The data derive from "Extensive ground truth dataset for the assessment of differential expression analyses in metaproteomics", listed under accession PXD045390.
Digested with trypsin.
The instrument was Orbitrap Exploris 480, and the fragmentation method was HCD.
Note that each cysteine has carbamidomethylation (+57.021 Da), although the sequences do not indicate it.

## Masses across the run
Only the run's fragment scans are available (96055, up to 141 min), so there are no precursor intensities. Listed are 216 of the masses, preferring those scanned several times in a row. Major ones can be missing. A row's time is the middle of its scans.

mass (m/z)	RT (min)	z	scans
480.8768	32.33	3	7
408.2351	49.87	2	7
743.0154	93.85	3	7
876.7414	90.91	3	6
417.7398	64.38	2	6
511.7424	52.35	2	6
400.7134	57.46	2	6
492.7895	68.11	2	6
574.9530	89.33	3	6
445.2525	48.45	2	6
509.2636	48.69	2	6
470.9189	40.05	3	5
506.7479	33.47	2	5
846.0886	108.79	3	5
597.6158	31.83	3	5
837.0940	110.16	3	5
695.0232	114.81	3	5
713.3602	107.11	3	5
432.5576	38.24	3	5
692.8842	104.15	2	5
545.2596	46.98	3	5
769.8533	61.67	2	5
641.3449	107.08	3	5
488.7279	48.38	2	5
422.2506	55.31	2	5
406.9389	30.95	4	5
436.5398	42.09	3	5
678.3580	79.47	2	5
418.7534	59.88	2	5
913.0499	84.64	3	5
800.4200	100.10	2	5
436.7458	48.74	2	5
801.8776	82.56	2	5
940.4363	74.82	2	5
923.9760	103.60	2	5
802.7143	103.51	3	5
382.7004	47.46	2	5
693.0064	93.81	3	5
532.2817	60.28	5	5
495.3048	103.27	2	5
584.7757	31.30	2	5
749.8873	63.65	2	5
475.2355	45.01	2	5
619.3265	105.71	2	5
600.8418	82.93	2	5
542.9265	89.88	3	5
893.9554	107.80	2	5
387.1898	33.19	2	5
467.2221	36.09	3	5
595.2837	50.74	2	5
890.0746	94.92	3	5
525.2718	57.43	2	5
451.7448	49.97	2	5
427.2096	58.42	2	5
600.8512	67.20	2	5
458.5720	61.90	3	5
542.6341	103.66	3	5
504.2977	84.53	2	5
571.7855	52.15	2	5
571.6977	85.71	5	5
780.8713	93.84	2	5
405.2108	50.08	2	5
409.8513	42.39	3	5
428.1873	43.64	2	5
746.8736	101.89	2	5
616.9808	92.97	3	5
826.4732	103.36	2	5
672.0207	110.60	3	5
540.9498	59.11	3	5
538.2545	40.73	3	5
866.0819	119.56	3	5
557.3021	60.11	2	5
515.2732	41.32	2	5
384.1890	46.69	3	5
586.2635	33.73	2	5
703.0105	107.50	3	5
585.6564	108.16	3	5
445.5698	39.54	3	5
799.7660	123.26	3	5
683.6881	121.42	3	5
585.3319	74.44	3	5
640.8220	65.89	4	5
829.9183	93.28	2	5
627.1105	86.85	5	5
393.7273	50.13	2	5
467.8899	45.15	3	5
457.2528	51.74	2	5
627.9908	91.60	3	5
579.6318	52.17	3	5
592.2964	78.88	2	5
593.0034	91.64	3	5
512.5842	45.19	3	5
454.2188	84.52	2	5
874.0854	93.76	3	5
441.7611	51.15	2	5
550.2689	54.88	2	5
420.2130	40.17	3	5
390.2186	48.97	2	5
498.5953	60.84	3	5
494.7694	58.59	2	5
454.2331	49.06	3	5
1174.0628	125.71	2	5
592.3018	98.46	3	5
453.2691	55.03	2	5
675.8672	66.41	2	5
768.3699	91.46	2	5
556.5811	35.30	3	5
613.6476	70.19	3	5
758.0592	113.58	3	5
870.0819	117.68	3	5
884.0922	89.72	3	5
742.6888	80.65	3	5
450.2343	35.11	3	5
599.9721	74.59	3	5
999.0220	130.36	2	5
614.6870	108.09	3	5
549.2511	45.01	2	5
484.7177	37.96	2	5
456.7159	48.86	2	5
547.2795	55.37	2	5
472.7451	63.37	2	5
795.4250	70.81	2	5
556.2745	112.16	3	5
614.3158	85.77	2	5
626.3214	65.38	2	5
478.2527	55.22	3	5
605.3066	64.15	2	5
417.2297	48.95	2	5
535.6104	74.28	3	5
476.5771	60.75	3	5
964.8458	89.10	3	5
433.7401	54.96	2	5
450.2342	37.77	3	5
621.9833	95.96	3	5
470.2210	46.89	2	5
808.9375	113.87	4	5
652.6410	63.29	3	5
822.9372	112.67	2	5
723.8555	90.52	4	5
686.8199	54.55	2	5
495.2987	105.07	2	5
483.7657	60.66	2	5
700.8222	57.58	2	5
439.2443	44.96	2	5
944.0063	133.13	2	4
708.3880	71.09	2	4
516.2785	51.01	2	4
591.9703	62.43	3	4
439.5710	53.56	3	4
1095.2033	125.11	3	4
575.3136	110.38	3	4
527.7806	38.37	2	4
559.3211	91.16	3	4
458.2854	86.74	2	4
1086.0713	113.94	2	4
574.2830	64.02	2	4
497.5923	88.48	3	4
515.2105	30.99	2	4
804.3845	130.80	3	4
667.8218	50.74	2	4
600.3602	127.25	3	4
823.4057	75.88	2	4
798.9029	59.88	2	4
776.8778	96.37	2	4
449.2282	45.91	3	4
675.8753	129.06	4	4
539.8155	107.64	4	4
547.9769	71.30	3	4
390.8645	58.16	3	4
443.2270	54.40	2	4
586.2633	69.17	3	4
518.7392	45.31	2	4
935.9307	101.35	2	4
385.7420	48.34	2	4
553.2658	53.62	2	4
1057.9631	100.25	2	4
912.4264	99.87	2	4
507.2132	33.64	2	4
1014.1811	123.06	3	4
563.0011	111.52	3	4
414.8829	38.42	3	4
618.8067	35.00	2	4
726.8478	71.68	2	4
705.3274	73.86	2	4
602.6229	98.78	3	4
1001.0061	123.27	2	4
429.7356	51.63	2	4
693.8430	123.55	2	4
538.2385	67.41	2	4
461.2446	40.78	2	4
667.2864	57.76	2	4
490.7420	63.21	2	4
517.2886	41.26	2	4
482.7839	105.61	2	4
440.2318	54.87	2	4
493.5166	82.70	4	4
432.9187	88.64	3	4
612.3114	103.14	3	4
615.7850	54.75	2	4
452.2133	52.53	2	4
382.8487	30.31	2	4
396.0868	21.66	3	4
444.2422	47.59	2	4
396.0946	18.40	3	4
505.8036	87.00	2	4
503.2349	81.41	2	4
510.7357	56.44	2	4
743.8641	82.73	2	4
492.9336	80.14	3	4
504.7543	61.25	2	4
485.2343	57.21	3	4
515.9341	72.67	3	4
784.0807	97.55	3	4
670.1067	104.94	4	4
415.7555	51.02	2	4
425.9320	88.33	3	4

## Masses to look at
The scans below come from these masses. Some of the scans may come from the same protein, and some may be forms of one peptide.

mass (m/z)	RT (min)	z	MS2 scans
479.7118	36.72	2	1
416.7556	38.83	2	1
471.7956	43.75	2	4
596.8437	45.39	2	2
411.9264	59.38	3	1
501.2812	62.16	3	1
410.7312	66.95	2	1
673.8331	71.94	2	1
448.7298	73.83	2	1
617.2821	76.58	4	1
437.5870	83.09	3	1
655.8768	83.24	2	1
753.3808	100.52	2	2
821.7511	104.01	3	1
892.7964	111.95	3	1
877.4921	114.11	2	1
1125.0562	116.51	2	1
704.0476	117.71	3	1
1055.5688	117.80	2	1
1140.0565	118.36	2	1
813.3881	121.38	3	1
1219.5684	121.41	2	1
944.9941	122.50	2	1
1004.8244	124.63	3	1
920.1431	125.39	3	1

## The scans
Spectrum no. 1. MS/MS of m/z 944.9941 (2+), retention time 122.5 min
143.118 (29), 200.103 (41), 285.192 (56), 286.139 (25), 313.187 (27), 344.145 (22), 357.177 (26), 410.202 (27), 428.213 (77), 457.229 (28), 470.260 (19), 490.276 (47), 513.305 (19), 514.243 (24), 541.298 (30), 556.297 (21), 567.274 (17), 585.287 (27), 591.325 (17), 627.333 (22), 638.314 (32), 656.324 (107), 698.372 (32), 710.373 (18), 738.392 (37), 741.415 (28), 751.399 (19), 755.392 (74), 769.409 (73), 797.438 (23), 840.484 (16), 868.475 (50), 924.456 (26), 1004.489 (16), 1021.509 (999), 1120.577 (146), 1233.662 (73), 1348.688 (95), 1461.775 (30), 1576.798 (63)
Annotation:
ion	m/z
y(9)	1021.509
y(10)	1120.577
b(7)	656.324
y(12)	1348.688
b(5)	428.213
y(11)	1233.662
b(8)	769.409
y(14)	1576.798
a(4)	285.192
b(9)	868.475
y(4)	490.276
b(3)	200.103
y(6)	738.392
b(7)-18	638.314
y(13)	1461.775
b(6)	541.298
internal IDLD	457.229
a(8)	741.415
b(4)	313.187
b(5)-18	410.202
internal AGID	357.177
y(8)	924.456
internal GID	286.139
internal DLD	344.145
a(6)	513.305
b(8)-18	751.399
y(5)	591.325
a(9)	840.484
y(9)-17	1004.489
Suggested sequence: AAGIDLDLVPGEFTPAFR
Match confidence: uncertain
Close rivals: AAGLDLDLVPGEFTPAFR (uncertain)
Mass alone cannot separate the I and L versions.
From: Substrate-binding component of ABC transporter (pRL120775, Q1M342, Rhizobium johnstonii)

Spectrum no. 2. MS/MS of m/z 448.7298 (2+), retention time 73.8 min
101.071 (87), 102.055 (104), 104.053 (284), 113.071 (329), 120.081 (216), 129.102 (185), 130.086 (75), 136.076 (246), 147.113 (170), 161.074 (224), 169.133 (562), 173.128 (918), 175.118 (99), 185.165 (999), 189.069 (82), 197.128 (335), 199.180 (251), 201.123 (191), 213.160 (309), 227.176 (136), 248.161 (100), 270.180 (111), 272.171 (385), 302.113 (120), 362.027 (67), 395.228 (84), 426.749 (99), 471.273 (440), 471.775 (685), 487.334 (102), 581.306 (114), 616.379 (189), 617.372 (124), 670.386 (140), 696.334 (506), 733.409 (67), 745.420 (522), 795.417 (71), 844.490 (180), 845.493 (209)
Annotation:
ion	m/z
a(2)	173.128
y(5)	696.334
imm. F	120.081
b(2)	201.123
y(1)-18	129.102
y(1)	147.113
y(4)	581.306
y(2)	248.161
y(3)	395.228
y(1)-17	130.086
Suggested sequence: TVDWFTK
Match confidence: secure
Close rivals: none in contention
From: Dienelactone hydrolase family protein (pRL110484, Q1M5Q2, Rhizobium johnstonii)
Likely also present: VLGMPVEEALRK (3+), giving b(2) 213.160, b(3) 270.180, y(4) 487.334, y(5) 616.379, y(6) 745.420, y(7) 844.490

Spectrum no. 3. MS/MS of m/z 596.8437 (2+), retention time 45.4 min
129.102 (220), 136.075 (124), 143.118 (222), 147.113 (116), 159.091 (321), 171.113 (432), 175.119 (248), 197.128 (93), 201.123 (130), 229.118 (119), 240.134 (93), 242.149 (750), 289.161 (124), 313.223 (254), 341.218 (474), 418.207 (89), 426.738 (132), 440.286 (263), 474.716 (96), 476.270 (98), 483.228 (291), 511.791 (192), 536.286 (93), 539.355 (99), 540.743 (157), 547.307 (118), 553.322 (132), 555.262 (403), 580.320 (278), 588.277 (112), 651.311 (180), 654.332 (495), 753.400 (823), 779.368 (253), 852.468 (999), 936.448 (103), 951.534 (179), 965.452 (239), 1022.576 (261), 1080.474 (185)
Annotation:
ion	m/z
y(7)	852.468
y(6)	753.400
b(3)	242.149
y(5)	654.332
b(4)	341.218
b(2)	171.113
y(4)	555.262
b(5)	440.286
y(9)	1022.576
a(4)	313.223
y(1)	175.119
a(2)	143.118
y(9)(2+)	511.791
y(8)	951.534
y(7)(2+)	426.738
y(2)	289.161
y(10)(2+)	547.307
b(6)	539.355
y(8)(2+)	476.270
y(3)	418.207
Suggested sequence: VAAVVVVHENR
Match confidence: secure
Close rivals: none in contention
From: Dienelactone hydrolase family protein (pRL110484, Q1M5Q2, Rhizobium johnstonii)

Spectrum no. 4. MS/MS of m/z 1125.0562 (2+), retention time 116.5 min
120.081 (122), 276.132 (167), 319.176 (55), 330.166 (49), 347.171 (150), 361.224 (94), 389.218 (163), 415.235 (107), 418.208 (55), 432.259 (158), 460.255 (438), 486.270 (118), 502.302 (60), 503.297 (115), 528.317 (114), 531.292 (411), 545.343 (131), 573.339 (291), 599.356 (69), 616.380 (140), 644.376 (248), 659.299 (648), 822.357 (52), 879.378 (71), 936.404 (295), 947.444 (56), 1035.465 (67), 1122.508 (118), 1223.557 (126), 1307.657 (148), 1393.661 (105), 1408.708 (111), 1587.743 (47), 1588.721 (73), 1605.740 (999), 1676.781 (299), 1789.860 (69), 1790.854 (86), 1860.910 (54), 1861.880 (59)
Annotation:
ion	m/z
y(16)	1605.740
y(6)	659.299
b(5)	460.255
y(17)	1676.781
y(9)	936.404
b(6)	573.339
b(7)	644.376
b(3)	276.132
b(4)	389.218
a(5)	432.259
a(7)	616.380
a(6)	545.343
y(12)	1223.557
imm. F	120.081
y(11)	1122.508
y(14)	1393.661
a(4)	361.224
y(18) isotope	1790.854
y(16)-17	1588.721
y(8)	879.378
y(18)	1789.860
y(10)	1035.465
y(19)	1860.910
y(7)	822.357
y(16)-18	1587.743
Suggested sequence: AGFIALAPDGLTSVGGYPGNDEK
Match confidence: secure
Close rivals: none in contention
From: Dienelactone hydrolase family protein (pRL110484, Q1M5Q2, Rhizobium johnstonii)

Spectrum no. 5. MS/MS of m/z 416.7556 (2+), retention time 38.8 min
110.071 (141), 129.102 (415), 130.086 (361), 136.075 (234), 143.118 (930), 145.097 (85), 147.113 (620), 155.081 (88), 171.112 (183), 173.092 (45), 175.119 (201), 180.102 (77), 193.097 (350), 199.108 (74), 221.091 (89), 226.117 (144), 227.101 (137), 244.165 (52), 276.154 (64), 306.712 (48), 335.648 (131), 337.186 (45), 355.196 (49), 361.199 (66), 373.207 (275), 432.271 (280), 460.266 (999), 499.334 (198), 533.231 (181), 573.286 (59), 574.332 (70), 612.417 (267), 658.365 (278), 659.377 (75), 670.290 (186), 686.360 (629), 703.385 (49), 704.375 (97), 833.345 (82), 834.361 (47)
Annotation:
ion	m/z
y(1)	147.113
y(1)-18	129.102
y(1)-17	130.086
a(2)	193.097
y(5)	612.417
imm. Y	136.075
y(4)	499.334
b(2)	221.091
y(2)	244.165
y(5)(2+)	306.712
Suggested sequence: GYLVRPK
Match confidence: secure
Close rivals: none in contention
From: Dienelactone hydrolase family protein (pRL110484, Q1M5Q2, Rhizobium johnstonii)

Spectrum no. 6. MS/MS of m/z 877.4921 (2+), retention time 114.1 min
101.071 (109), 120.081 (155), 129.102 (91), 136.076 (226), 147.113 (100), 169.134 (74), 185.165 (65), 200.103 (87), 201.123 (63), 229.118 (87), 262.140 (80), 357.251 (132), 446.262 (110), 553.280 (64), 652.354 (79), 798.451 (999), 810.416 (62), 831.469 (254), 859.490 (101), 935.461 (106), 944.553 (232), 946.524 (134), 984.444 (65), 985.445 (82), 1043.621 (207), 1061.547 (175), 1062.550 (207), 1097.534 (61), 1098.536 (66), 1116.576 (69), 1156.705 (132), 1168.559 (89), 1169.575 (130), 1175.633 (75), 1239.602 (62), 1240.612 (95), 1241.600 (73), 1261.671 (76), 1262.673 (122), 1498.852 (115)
Annotation:
ion	m/z
y(15)(2+)	798.451
y(8)	831.469
y(9)	944.553
y(10)	1043.621
y(11)	1156.705
y(14)	1498.852
internal PPNMLV	652.354
internal PPNML	553.280
b(8)	810.416
Suggested sequence: ASPPNMLVIGTNLTGIR
Match confidence: probable
Close rivals: none in contention
From: Substrate-binding component of ABC transporter (pRL120775, Q1M342, Rhizobium johnstonii)

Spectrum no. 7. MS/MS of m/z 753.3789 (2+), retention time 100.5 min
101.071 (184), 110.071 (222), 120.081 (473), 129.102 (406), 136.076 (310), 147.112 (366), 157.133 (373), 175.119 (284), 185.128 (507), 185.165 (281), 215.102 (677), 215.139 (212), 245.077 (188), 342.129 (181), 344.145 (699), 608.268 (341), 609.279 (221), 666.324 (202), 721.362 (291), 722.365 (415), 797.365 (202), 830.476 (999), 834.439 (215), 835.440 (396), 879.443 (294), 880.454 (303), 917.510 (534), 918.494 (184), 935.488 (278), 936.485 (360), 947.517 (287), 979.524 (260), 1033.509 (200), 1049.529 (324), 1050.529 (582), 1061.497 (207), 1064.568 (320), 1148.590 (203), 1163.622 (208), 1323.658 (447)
Annotation:
ion	m/z
b(3)	344.145
b(2)	215.102
y(1)-18	129.102
y(1)	147.112
y(5)	608.268
y(9)	1049.529
y(6)	721.362
y(8)	935.488
y(7)	834.439
imm. Q	101.071
Suggested sequence: VDELNTLIDQSMK
Match confidence: secure
Close rivals: none in contention
From: Substrate-binding component of ABC transporter (pRL120775, Q1M342, Rhizobium johnstonii)

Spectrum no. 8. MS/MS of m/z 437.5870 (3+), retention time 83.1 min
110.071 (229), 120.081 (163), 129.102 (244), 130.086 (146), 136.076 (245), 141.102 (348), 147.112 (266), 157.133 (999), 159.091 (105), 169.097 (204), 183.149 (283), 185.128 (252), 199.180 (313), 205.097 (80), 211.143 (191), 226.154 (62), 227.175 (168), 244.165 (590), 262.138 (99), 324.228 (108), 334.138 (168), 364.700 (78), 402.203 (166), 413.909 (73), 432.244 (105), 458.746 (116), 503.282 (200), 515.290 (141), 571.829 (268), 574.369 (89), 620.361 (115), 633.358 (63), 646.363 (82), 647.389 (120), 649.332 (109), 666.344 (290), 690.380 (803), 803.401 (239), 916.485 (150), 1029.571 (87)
Annotation:
ion	m/z
a(2)	141.102
internal LL-28	199.180
y(6)	666.344
internal PL-28	183.149
y(10)(2+)	571.829
y(1)	147.112
imm. Y	136.076
y(1)-18	129.102
y(7)	803.401
imm. H	110.071
b(2)	169.097
y(5)	503.282
internal PL	211.143
internal LL	227.175
y(7)(2+)	402.203
y(8)	916.485
y(1)-17	130.086
y(9)(2+)	515.290
y(8)(2+)	458.746
y(11)(2+)	620.361
internal PLL	324.228
y(4)	432.244
y(2)	262.138
internal PLLLH	574.369
y(9)	1029.571
y(11)(3+)	413.909
Suggested sequence: APLLLHYAGLDK
Match confidence: uncertain
Close rivals: APLLIHYAGLDK (uncertain)
Mass alone cannot separate the I and L versions.
From: Dienelactone hydrolase family protein (pRL110484, Q1M5Q2, Rhizobium johnstonii)

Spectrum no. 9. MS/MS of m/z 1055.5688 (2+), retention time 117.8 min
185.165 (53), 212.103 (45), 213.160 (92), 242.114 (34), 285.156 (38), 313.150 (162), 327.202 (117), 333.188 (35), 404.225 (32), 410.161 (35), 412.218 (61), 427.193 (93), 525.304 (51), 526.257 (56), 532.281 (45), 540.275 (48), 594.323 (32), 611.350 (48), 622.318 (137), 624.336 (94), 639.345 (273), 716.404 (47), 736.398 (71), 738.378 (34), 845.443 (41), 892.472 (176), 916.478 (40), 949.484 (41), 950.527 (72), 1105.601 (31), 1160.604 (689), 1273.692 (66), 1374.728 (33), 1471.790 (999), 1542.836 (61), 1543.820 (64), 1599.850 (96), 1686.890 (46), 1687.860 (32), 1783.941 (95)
Annotation:
ion	m/z
y(14)	1471.790
y(11)	1160.604
b(7)	639.345
y(18)(2+)	892.472
internal PSGA	313.150
b(7)-17	622.318
b(3)	327.202
y(16)	1599.850
y(18)	1783.941
b(2)	213.160
b(10)	950.527
b(8)	736.398
y(12)	1273.692
y(15)	1542.836
internal LNPS	412.218
a(2)	185.165
a(7)	611.350
y(7)	716.404
y(17)	1686.890
internal NP	212.103
y(5)	532.281
y(8)	845.443
y(19)(2+)	949.484
y(9)	916.478
y(3)	333.188
internal PSG	242.114
y(13)	1374.728
y(4)	404.225
Suggested sequence: VLNPSGAPTLPFAEALQASAR
Match confidence: secure
Close rivals: none in contention
From: Substrate-binding component of ABC transporter (pRL120775, Q1M342, Rhizobium johnstonii)

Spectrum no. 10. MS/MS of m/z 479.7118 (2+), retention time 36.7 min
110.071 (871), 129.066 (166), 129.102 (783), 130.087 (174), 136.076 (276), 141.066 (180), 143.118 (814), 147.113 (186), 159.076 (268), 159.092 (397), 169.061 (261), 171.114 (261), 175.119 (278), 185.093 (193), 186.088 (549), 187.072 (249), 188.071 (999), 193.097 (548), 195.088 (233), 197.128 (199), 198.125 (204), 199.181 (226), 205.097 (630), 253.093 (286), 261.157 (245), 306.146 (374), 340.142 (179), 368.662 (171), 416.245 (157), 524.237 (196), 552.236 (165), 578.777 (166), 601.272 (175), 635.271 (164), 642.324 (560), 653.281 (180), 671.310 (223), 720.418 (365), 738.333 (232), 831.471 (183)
Annotation:
ion	m/z
imm. H	110.071
y(1)	205.097
a(2)	193.097
imm. W	159.092
y(2)	306.146
imm. Y	136.076
y(6)	738.333
a(5)	524.237
b(6)	653.281
b(3)-18	340.142
y(5)	601.272
b(7)-18(2+)	368.662
b(5)	552.236
b(6)-18	635.271
Suggested sequence: GYHGHTTW
Match confidence: secure
Close rivals: none in contention
From: Substrate-binding component of ABC transporter (pRL120775, Q1M342, Rhizobium johnstonii)

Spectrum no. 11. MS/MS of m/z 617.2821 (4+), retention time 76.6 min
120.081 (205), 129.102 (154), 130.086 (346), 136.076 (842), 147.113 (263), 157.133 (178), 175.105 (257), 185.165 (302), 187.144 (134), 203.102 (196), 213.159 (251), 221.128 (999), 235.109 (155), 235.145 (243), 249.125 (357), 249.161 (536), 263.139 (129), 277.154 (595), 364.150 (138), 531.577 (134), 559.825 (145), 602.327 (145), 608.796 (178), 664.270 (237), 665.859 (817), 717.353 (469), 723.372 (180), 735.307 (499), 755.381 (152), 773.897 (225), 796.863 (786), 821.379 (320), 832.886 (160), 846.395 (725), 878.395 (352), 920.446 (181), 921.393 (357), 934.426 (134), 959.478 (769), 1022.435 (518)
Annotation:
ion	m/z
a(2)	221.128
imm. Y	136.076
y(14)(2+)	796.863
b(2)	249.125
y(15)(2+)	878.395
imm. F	120.081
internal EAY	364.150
y(14)(3+)	531.577
Suggested sequence: TFEAYVYPDVNHGFHNDSTPR
Match confidence: uncertain
Close rivals: none in contention
From: Dienelactone hydrolase family protein (pRL110484, Q1M5Q2, Rhizobium johnstonii), if the peptide is right
Likely also present: VLTWAMENDR (2+), giving b(2) 213.159, y(5) 664.270, y(6) 735.307, y(7) 921.393, y(8) 1022.435

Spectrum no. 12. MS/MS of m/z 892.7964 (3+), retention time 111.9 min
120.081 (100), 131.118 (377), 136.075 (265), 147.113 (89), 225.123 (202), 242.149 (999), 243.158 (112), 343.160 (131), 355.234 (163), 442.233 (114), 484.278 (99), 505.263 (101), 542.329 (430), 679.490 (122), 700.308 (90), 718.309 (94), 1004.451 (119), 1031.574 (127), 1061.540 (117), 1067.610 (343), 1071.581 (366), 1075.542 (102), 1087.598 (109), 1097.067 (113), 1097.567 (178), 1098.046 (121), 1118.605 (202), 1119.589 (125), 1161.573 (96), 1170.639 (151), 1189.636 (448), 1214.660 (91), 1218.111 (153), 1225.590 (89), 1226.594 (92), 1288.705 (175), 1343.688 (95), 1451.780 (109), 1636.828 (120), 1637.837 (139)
Annotation:
ion	m/z
b(2)	242.149
y(12)	1189.636
imm. Y	136.075
y(11)	1118.605
b(2)-17	225.123
b(11)	1097.567
y(13)	1288.705
b(3)	355.234
y(24)(2+)	1218.111
y(16) isotope	1637.837
y(10)	1031.574
y(16)	1636.828
y(21)(2+)	1061.540
y(22)(2+)	1097.067
y(14)	1451.780
b(4)	484.278
y(23)(2+)	1161.573
b(12) isotope	1226.594
b(12)	1225.590
y(1)	147.113
Suggested sequence: LQLEAGDVDVGQYVASGDLDALATKK
Match confidence: probable
Close rivals: none in contention
From: Substrate-binding component of ABC transporter (pRL120775, Q1M342, Rhizobium johnstonii)
Likely also present: GDLGVEM(+15.99)PLESVPGIQK (2+), giving b(4) 343.160, b(5) 442.233, y(5) 542.329, b(7) 718.309, y(10) 1067.610, y(12) 1343.688

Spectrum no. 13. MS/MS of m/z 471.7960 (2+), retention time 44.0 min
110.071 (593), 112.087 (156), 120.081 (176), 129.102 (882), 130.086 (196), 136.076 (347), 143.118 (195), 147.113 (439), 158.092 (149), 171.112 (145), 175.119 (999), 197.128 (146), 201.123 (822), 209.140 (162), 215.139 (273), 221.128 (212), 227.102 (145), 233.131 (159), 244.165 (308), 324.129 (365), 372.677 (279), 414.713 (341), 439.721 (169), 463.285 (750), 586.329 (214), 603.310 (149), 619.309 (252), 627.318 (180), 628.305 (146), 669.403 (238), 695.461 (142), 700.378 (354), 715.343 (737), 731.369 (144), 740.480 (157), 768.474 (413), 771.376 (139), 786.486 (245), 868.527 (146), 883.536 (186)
Annotation: nothing assigned
Suggested sequence: none found

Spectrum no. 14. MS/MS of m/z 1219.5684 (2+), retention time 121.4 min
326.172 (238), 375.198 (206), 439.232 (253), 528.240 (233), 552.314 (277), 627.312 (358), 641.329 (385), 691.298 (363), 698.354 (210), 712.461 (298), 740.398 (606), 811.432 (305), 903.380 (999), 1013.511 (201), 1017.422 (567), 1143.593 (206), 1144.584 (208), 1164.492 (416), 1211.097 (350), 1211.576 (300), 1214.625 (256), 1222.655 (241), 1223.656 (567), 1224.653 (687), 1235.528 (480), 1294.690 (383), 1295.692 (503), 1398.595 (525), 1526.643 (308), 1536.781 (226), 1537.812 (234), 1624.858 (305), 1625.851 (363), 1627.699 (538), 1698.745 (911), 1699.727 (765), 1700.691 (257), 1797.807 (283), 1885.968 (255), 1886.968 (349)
Annotation:
ion	m/z
y(8)	903.380
y(15)	1698.745
b(7)	740.398
y(9)	1017.422
y(14)	1627.699
y(12)	1398.595
y(11)	1235.528
y(10)	1164.492
b(6)	641.329
y(6)	691.298
internal PDPFAV	627.312
y(13)	1526.643
b(8)	811.432
y(16)	1797.807
b(3)	326.172
y(3)	375.198
Suggested sequence: LPDPFAVATQYAFNPDNSDEAR
Match confidence: secure
Close rivals: none in contention
From: Substrate-binding component of ABC transporter (pRL120775, Q1M342, Rhizobium johnstonii)

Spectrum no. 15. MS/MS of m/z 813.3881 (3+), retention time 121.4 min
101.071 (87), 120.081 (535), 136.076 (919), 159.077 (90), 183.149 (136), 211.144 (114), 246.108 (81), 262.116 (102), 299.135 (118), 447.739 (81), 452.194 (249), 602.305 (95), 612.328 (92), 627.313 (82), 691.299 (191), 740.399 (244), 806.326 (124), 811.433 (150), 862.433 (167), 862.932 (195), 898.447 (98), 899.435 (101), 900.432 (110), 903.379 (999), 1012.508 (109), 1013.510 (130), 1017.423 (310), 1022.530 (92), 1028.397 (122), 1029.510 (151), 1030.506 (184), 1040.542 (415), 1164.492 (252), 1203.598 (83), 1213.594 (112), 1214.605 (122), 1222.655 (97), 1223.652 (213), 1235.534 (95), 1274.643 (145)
The same neutral mass as scan 14, in a different charge state and at about the same time. The peaks in common include scan 14's b(7), b(8), y(6), y(8), y(9), y(10) and y(11).
Annotation:
ion	m/z
y(8)	903.379
imm. Y	136.076
imm. F	120.081
b(10)	1040.542
y(9)	1017.423
y(10)	1164.492
y(8)(2+)	452.194
b(7)	740.399
y(6)	691.299
b(8)	811.433
b(12)	1274.643
a(2)	183.149
y(7)	806.326
b(2)	211.144
y(11)	1235.534
b(10)-18	1022.530
imm. Q	101.071
b(11)	1203.598
internal PDPFAV	627.313
Suggested sequence: LPDPFAVATQYAFNPDNSDEAR
Match confidence: probable
Close rivals: none in contention
From: Substrate-binding component of ABC transporter (pRL120775, Q1M342, Rhizobium johnstonii)

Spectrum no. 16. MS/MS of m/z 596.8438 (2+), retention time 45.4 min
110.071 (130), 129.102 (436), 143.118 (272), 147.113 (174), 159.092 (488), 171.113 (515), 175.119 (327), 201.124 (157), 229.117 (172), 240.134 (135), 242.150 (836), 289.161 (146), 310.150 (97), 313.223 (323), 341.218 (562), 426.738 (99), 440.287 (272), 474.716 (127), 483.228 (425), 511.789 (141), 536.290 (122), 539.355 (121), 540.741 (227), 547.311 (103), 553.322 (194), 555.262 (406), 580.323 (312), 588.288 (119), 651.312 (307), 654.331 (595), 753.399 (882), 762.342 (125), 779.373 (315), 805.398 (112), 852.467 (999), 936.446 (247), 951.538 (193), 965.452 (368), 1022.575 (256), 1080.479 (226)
Same precursor as scan 3 and at about the same time. The peaks in common include scan 3's y(5), y(6), y(7), y(7)(2+), y(8), y(9), y(9)(2+) and y(10)(2+).
Annotation:
ion	m/z
y(7)	852.467
y(6)	753.399
b(3)	242.150
y(5)	654.331
b(4)	341.218
b(2)	171.113
y(4)	555.262
y(1)	175.119
a(4)	313.223
a(2)	143.118
b(5)	440.287
y(9)	1022.575
y(8)	951.538
y(2)	289.161
y(9)(2+)	511.789
imm. H	110.071
b(6)	539.355
y(10)(2+)	547.311
y(7)(2+)	426.738
Suggested sequence: VAAVVVVHENR
Match confidence: secure
Close rivals: none in contention
From: Dienelactone hydrolase family protein (pRL110484, Q1M5Q2, Rhizobium johnstonii)

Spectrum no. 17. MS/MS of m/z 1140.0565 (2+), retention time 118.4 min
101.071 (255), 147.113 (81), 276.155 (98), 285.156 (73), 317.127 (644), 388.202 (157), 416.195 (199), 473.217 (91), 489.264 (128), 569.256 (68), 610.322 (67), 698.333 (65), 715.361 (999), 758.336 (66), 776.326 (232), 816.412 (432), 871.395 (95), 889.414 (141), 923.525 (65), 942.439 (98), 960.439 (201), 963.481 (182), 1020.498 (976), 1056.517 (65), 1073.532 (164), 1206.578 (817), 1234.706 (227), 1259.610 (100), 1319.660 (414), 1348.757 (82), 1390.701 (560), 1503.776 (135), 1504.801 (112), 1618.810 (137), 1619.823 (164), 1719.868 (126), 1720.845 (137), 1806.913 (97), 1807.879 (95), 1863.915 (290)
Annotation:
ion	m/z
y(6)	715.361
y(9)	1020.498
y(10)	1206.578
b(3)	317.127
y(12)	1390.701
y(7)	816.412
y(11)	1319.660
y(17)	1863.915
imm. Q	101.071
b(8)	776.326
b(10)	960.439
b(4)	416.195
y(8)	963.481
b(11)	1073.532
y(14) isotope	1619.823
a(4)	388.202
b(9)	889.414
y(14)	1618.810
y(13)	1503.776
y(4)	489.264
y(15)	1719.868
b(12)	1259.610
b(10)-18	942.439
y(2)	276.155
b(9)-18	871.395
b(5)	473.217
y(1)	147.113
internal GQV	285.156
internal PENVE	569.256
y(6)-17	698.333
Suggested sequence: MGQVGSTDIALWGFTPENVEK
Match confidence: secure
Close rivals: none in contention
From: Substrate-binding component of ABC transporter (pRL120775, Q1M342, Rhizobium johnstonii)

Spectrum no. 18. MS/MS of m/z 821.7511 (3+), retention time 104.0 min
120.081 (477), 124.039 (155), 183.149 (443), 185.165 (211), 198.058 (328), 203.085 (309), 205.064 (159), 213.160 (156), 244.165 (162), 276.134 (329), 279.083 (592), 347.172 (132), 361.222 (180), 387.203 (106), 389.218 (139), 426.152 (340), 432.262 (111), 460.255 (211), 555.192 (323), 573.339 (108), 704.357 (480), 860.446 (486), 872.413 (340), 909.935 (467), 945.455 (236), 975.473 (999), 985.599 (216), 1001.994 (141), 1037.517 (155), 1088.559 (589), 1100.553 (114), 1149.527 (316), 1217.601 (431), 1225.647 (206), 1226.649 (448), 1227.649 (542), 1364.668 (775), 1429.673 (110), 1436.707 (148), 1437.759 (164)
Annotation:
ion	m/z
imm. F	120.081
y(18)(2+)	909.935
b(3)	276.134
y(11)	1149.527
y(19)(2+)	945.455
b(5)	460.255
a(4)	361.222
y(21)(2+)	1037.517
y(20)(2+)	1001.994
b(4)	389.218
a(5)	432.262
b(6)	573.339
Suggested sequence: AGFIALAPDGLTSVGGYPGNDEKGR selected as M+1
Match confidence: probable
Close rivals: none in contention
From: Dienelactone hydrolase family protein (pRL110484, Q1M5Q2, Rhizobium johnstonii)

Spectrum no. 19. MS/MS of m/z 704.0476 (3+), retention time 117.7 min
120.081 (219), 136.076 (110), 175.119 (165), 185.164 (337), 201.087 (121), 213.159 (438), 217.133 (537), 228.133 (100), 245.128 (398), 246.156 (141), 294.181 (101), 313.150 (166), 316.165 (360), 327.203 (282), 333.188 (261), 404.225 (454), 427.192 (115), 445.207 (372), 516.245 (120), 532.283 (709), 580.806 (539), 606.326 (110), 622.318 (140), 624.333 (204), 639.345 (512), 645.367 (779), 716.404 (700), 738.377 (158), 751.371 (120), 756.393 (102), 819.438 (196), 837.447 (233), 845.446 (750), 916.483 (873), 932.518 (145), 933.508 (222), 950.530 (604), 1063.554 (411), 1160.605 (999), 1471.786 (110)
The same neutral mass as scan 9, in a different charge state and at about the same time. Recurring here: scan 9's y(3), y(4), y(5), y(7), y(8), y(9), y(11) and y(14).
Annotation:
ion	m/z
y(11)	1160.605
y(9)	916.483
y(6)	645.367
y(8)	845.446
y(5)	532.283
y(7)	716.404
b(10)	950.530
y(11)(2+)	580.806
internal PF-28	217.133
b(7)	639.345
y(4)	404.225
b(2)	213.159
y(10)	1063.554
internal PF	245.128
internal PFAE	445.207
y(3)-17	316.165
a(2)	185.164
b(3)	327.203
y(3)	333.188
b(9)	837.447
b(10)-17	933.508
imm. F	120.081
b(9)-18	819.438
internal PSGA	313.150
y(1)	175.119
b(10)-18	932.518
y(2)	246.156
b(7)-17	622.318
internal AE	201.087
internal PFAEA	516.245
y(14)	1471.786
internal LN	228.133
Suggested sequence: VLNPSGAPTLPFAEALQASAR
Match confidence: secure
Close rivals: none in contention
From: Substrate-binding component of ABC transporter (pRL120775, Q1M342, Rhizobium johnstonii)

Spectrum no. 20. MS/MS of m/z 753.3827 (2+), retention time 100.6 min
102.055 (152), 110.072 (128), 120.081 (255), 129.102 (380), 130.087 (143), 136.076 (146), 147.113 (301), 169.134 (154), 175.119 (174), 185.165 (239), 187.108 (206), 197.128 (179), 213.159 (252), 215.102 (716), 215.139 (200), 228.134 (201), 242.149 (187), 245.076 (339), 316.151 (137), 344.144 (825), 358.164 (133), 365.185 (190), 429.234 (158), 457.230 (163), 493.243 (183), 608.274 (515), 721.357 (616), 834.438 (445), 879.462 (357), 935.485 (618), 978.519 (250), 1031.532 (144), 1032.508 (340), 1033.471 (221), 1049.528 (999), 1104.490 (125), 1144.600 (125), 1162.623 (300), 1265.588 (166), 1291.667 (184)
Same precursor as scan 7 and at about the same time. The peaks in common include scan 7's b(2), b(3), y(1), y(5), y(6), y(7), y(8) and y(9).
Annotation:
ion	m/z
y(9)	1049.528
b(3)	344.144
b(2)	215.102
y(8)	935.485
y(6)	721.357
y(5)	608.274
y(7)	834.438
y(1)-18	129.102
y(9)-17	1032.508
internal DE	245.076
y(1)	147.113
y(10)	1162.623
a(2)	187.108
internal LN	228.134
internal TL	215.139
y(3)	365.185
y(11)	1291.667
y(4)	493.243
internal TL-18	197.128
b(4)	457.230
a(4)	429.234
imm. E	102.055
y(1)-17	130.087
a(3)	316.151
y(10)-18	1144.600
Suggested sequence: VDELNTLIDQSMK
Match confidence: secure
Close rivals: none in contention
From: Substrate-binding component of ABC transporter (pRL120775, Q1M342, Rhizobium johnstonii)

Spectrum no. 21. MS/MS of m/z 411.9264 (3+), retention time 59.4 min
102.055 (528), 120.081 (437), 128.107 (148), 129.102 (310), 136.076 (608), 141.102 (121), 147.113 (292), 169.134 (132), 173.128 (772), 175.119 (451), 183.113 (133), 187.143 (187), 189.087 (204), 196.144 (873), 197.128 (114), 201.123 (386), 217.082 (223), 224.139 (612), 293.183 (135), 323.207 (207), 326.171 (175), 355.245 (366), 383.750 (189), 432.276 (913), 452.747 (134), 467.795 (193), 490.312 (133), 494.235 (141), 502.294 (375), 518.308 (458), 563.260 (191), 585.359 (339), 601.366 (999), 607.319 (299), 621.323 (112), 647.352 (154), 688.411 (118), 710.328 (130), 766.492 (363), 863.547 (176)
Annotation:
ion	m/z
y(8)(2+)	432.276
a(2)	173.128
y(1)	175.119
b(2)	201.123
y(7)	766.492
y(9)(2+)	467.795
y(7)(2+)	383.750
y(8)	863.547
b(2)-18	183.113
Suggested sequence: VTVAPPGVKPLR
Match confidence: probable
Close rivals: none in contention
From: DUF4166 domain-containing protein (RL1091, Q1MKB8, Rhizobium johnstonii)

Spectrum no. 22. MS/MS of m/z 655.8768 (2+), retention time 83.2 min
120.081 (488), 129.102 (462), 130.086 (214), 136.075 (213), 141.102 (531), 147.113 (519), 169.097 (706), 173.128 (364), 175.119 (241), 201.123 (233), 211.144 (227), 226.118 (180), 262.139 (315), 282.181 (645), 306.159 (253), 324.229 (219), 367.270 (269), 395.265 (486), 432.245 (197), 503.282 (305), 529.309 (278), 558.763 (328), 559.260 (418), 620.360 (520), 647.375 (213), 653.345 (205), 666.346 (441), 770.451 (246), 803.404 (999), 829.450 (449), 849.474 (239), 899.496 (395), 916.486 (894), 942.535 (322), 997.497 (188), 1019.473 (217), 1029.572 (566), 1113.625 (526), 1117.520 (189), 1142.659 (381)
Annotation:
ion	m/z
y(7)	803.404
y(8)	916.486
b(2)	169.097
b(3)	282.181
y(9)	1029.572
a(2)	141.102
y(11)(2+)	620.360
y(1)	147.113
b(4)	395.265
y(1)-18	129.102
y(6)	666.346
y(10)	1142.659
y(2)	262.139
y(5)	503.282
a(4)	367.270
internal PL	211.144
internal PLL	324.229
y(1)-17	130.086
imm. Y	136.075
y(4)	432.245
Suggested sequence: APLLLHYAGLDK
Match confidence: uncertain
Close rivals: APLLIHYAGLDK (uncertain)
Mass alone cannot separate the I and L versions.
From: Dienelactone hydrolase family protein (pRL110484, Q1M5Q2, Rhizobium johnstonii)

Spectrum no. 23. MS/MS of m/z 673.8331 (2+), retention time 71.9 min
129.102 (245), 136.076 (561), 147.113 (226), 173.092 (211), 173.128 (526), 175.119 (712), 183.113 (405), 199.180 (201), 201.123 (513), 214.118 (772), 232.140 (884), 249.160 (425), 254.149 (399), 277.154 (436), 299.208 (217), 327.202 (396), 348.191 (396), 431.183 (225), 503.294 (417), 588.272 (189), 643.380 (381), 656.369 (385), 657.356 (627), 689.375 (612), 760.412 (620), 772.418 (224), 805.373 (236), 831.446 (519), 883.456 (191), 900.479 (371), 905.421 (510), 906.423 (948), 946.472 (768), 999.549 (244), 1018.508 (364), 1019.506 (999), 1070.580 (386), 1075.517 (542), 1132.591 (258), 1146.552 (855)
Annotation:
ion	m/z
y(10)	1146.552
y(8)	946.472
y(1)	175.119
y(6)	760.412
y(5)	689.375
y(9)	1075.517
a(2)	173.128
y(7)	831.446
b(2)	201.123
y(4)	503.294
b(2)-18	183.113
b(3)-18	254.149
Suggested sequence: VTAEDAAWSIQR
Match confidence: probable
Close rivals: none in contention
From: Substrate-binding component of ABC transporter (pRL120775, Q1M342, Rhizobium johnstonii)
Likely also present: GGVILTNDEDLAK (2+), giving y(1) 147.113, b(3) 214.118, b(4) 327.202, y(8) 905.421, y(9) 1018.508

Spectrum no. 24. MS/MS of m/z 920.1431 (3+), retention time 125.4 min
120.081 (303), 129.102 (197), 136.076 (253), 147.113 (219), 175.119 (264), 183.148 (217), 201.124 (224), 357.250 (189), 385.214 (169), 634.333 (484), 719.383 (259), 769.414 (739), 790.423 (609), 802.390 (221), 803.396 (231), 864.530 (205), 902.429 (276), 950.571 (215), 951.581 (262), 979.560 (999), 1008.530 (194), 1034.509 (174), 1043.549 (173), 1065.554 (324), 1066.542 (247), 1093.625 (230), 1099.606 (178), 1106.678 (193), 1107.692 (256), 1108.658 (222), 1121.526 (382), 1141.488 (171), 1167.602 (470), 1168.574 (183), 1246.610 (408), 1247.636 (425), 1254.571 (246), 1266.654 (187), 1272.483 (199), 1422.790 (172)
Annotation: nothing assigned
Suggested sequence: unassigned

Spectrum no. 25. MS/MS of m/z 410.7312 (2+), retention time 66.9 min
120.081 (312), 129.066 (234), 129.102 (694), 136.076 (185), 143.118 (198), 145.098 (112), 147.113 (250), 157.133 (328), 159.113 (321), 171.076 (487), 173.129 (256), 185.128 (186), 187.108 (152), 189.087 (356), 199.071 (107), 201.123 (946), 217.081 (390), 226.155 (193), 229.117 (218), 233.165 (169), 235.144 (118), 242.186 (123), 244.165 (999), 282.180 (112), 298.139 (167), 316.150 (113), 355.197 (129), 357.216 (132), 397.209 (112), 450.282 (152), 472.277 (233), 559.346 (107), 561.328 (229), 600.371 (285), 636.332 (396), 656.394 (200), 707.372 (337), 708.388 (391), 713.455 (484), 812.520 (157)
Annotation:
ion	m/z
y(1)-18	129.102
y(5)	636.332
y(6)	707.372
a(2)	157.133
imm. F	120.081
y(1)	147.113
b(2)	185.128
y(3)-18	357.216
Suggested sequence: LAFNLDK
Match confidence: uncertain
Close rivals: LAFDNLK (outside chance)
The fragments do not clearly separate these candidates.
Likely also present: TDLSVLKVEPK (3+), giving b(2) 217.081, y(2) 244.165, y(4) 472.277, y(5) 600.371, y(6) 713.455, y(7) 812.520

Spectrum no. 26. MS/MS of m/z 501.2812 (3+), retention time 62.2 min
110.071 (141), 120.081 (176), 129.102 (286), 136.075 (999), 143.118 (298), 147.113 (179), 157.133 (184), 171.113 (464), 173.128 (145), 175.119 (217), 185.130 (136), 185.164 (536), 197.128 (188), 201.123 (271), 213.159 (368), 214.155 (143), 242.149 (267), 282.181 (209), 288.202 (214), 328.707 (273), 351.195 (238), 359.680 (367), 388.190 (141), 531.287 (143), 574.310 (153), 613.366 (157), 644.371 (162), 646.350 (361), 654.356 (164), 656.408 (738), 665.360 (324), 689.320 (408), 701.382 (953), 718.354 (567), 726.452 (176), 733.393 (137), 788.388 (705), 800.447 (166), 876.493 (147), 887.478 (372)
Annotation:
ion	m/z
imm. Y	136.075
y(6)	656.408
b(7)-18	665.360
y(1)-18	129.102
y(6)(2+)	328.707
b(2)	242.149
y(1)	147.113
y(11)(2+)	574.310
y(8)	876.493
a(2)	214.155
Suggested sequence: QLLAEAGYPNGLKK
Match confidence: probable
Close rivals: none in contention
From: Substrate-binding component of ABC transporter (pRL120775, Q1M342, Rhizobium johnstonii)

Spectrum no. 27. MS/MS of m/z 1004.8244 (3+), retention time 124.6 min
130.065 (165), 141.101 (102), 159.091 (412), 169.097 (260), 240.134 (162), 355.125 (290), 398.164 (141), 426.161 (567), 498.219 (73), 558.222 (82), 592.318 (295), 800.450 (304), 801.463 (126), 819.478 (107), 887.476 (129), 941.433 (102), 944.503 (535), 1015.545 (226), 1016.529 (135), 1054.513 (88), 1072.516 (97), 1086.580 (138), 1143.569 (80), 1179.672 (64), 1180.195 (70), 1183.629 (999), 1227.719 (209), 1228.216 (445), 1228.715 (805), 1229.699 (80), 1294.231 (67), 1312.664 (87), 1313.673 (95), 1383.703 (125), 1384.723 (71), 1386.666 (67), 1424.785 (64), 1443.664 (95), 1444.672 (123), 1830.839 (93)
Annotation:
ion	m/z
y(13)	1183.629
y(10)	944.503
imm. W	159.091
y(8)	800.450
y(13)(2+)	592.318
internal PA	169.097
y(11)	1015.545
internal PAA	240.134
y(12)	1086.580
y(9)	887.476
y(15)	1383.703
b(14) isotope	1444.672
internal PA-28	141.101
b(9)-18	941.433
b(10)	1072.516
y(14) isotope	1313.673
b(14)	1443.664
b(10)-18	1054.513
y(14)	1312.664
b(11)	1143.569
b(5)-18	498.219
b(13)	1386.666
Suggested sequence: LGTEDLGSWLAENGWAEPAAGSPLTAAAEK
Match confidence: probable
Close rivals: none in contention
From: Conserved hypothetical exported protein (RL0567, Q1MLU3, Rhizobium johnstonii)

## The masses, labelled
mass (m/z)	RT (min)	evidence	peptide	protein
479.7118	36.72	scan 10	GYHGHTTW	Substrate-binding component of ABC transporter (Q1M342)
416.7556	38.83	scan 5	GYLVRPK	Dienelactone hydrolase family protein (Q1M5Q2)
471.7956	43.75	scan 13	not assigned	-
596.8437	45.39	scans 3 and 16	VAAVVVVHENR	Dienelactone hydrolase family protein (Q1M5Q2)
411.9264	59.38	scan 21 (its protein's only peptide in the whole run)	VTVAPPGVKPLR	DUF4166 domain-containing protein (Q1MKB8) (rests on one peptide)
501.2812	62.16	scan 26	QLLAEAGYPNGLKK	Substrate-binding component of ABC transporter (Q1M342)
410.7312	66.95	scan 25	LAFNLDK (only a guess)	-
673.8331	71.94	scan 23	VTAEDAAWSIQR	Substrate-binding component of ABC transporter (Q1M342)
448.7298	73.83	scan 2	TVDWFTK	Dienelactone hydrolase family protein (Q1M5Q2)
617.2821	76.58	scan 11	TFEAYVYPDVNHGFHNDSTPR (uncertain)	Dienelactone hydrolase family protein (Q1M5Q2), if the peptide is right
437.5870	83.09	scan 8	APLLLHYAGLDK (I or L uncertain)	Dienelactone hydrolase family protein (Q1M5Q2)
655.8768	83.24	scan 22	APLLLHYAGLDK (I or L uncertain)	Dienelactone hydrolase family protein (Q1M5Q2)
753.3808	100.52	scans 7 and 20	VDELNTLIDQSMK	Substrate-binding component of ABC transporter (Q1M342)
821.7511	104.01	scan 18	AGFIALAPDGLTSVGGYPGNDEKGR selected as M+1	Dienelactone hydrolase family protein (Q1M5Q2)
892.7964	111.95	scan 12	LQLEAGDVDVGQYVASGDLDALATKK	Substrate-binding component of ABC transporter (Q1M342)
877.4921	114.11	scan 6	ASPPNMLVIGTNLTGIR	Substrate-binding component of ABC transporter (Q1M342)
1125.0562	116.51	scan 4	AGFIALAPDGLTSVGGYPGNDEK	Dienelactone hydrolase family protein (Q1M5Q2)
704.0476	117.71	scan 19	VLNPSGAPTLPFAEALQASAR	Substrate-binding component of ABC transporter (Q1M342)
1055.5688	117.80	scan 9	VLNPSGAPTLPFAEALQASAR	Substrate-binding component of ABC transporter (Q1M342)
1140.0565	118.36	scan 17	MGQVGSTDIALWGFTPENVEK	Substrate-binding component of ABC transporter (Q1M342)
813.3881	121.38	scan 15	LPDPFAVATQYAFNPDNSDEAR	Substrate-binding component of ABC transporter (Q1M342)
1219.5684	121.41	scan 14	LPDPFAVATQYAFNPDNSDEAR	Substrate-binding component of ABC transporter (Q1M342)
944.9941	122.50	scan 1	AAGIDLDLVPGEFTPAFR (I or L uncertain)	Substrate-binding component of ABC transporter (Q1M342)
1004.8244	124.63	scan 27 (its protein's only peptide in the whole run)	LGTEDLGSWLAENGWAEPAAGSPLTAAAEK	Conserved hypothetical exported protein (Q1MLU3) (rests on one peptide)
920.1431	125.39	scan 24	not assigned	-

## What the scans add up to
- Scans 1, 6, 7, 9, 10, 12, 14, 15, 17, 19, 20, 23 and 26: 10 peptides of Substrate-binding component of ABC transporter (pRL120775, Q1M342, Rhizobium johnstonii). These scans cover residues 24-40, 107-118, 122-142, 248-273, 355-407, 422-443, 456-468 and 511-518 of its 528 residues.
- Scans 2, 3, 4, 5, 8, 16, 18 and 22: 6 peptides of Dienelactone hydrolase family protein (pRL110484, Q1M5Q2, Rhizobium johnstonii). These scans cover residues 86-92, 98-108, 124-148, 223-234 and 286-292 of its 295 residues. Scan 11 may belong here too.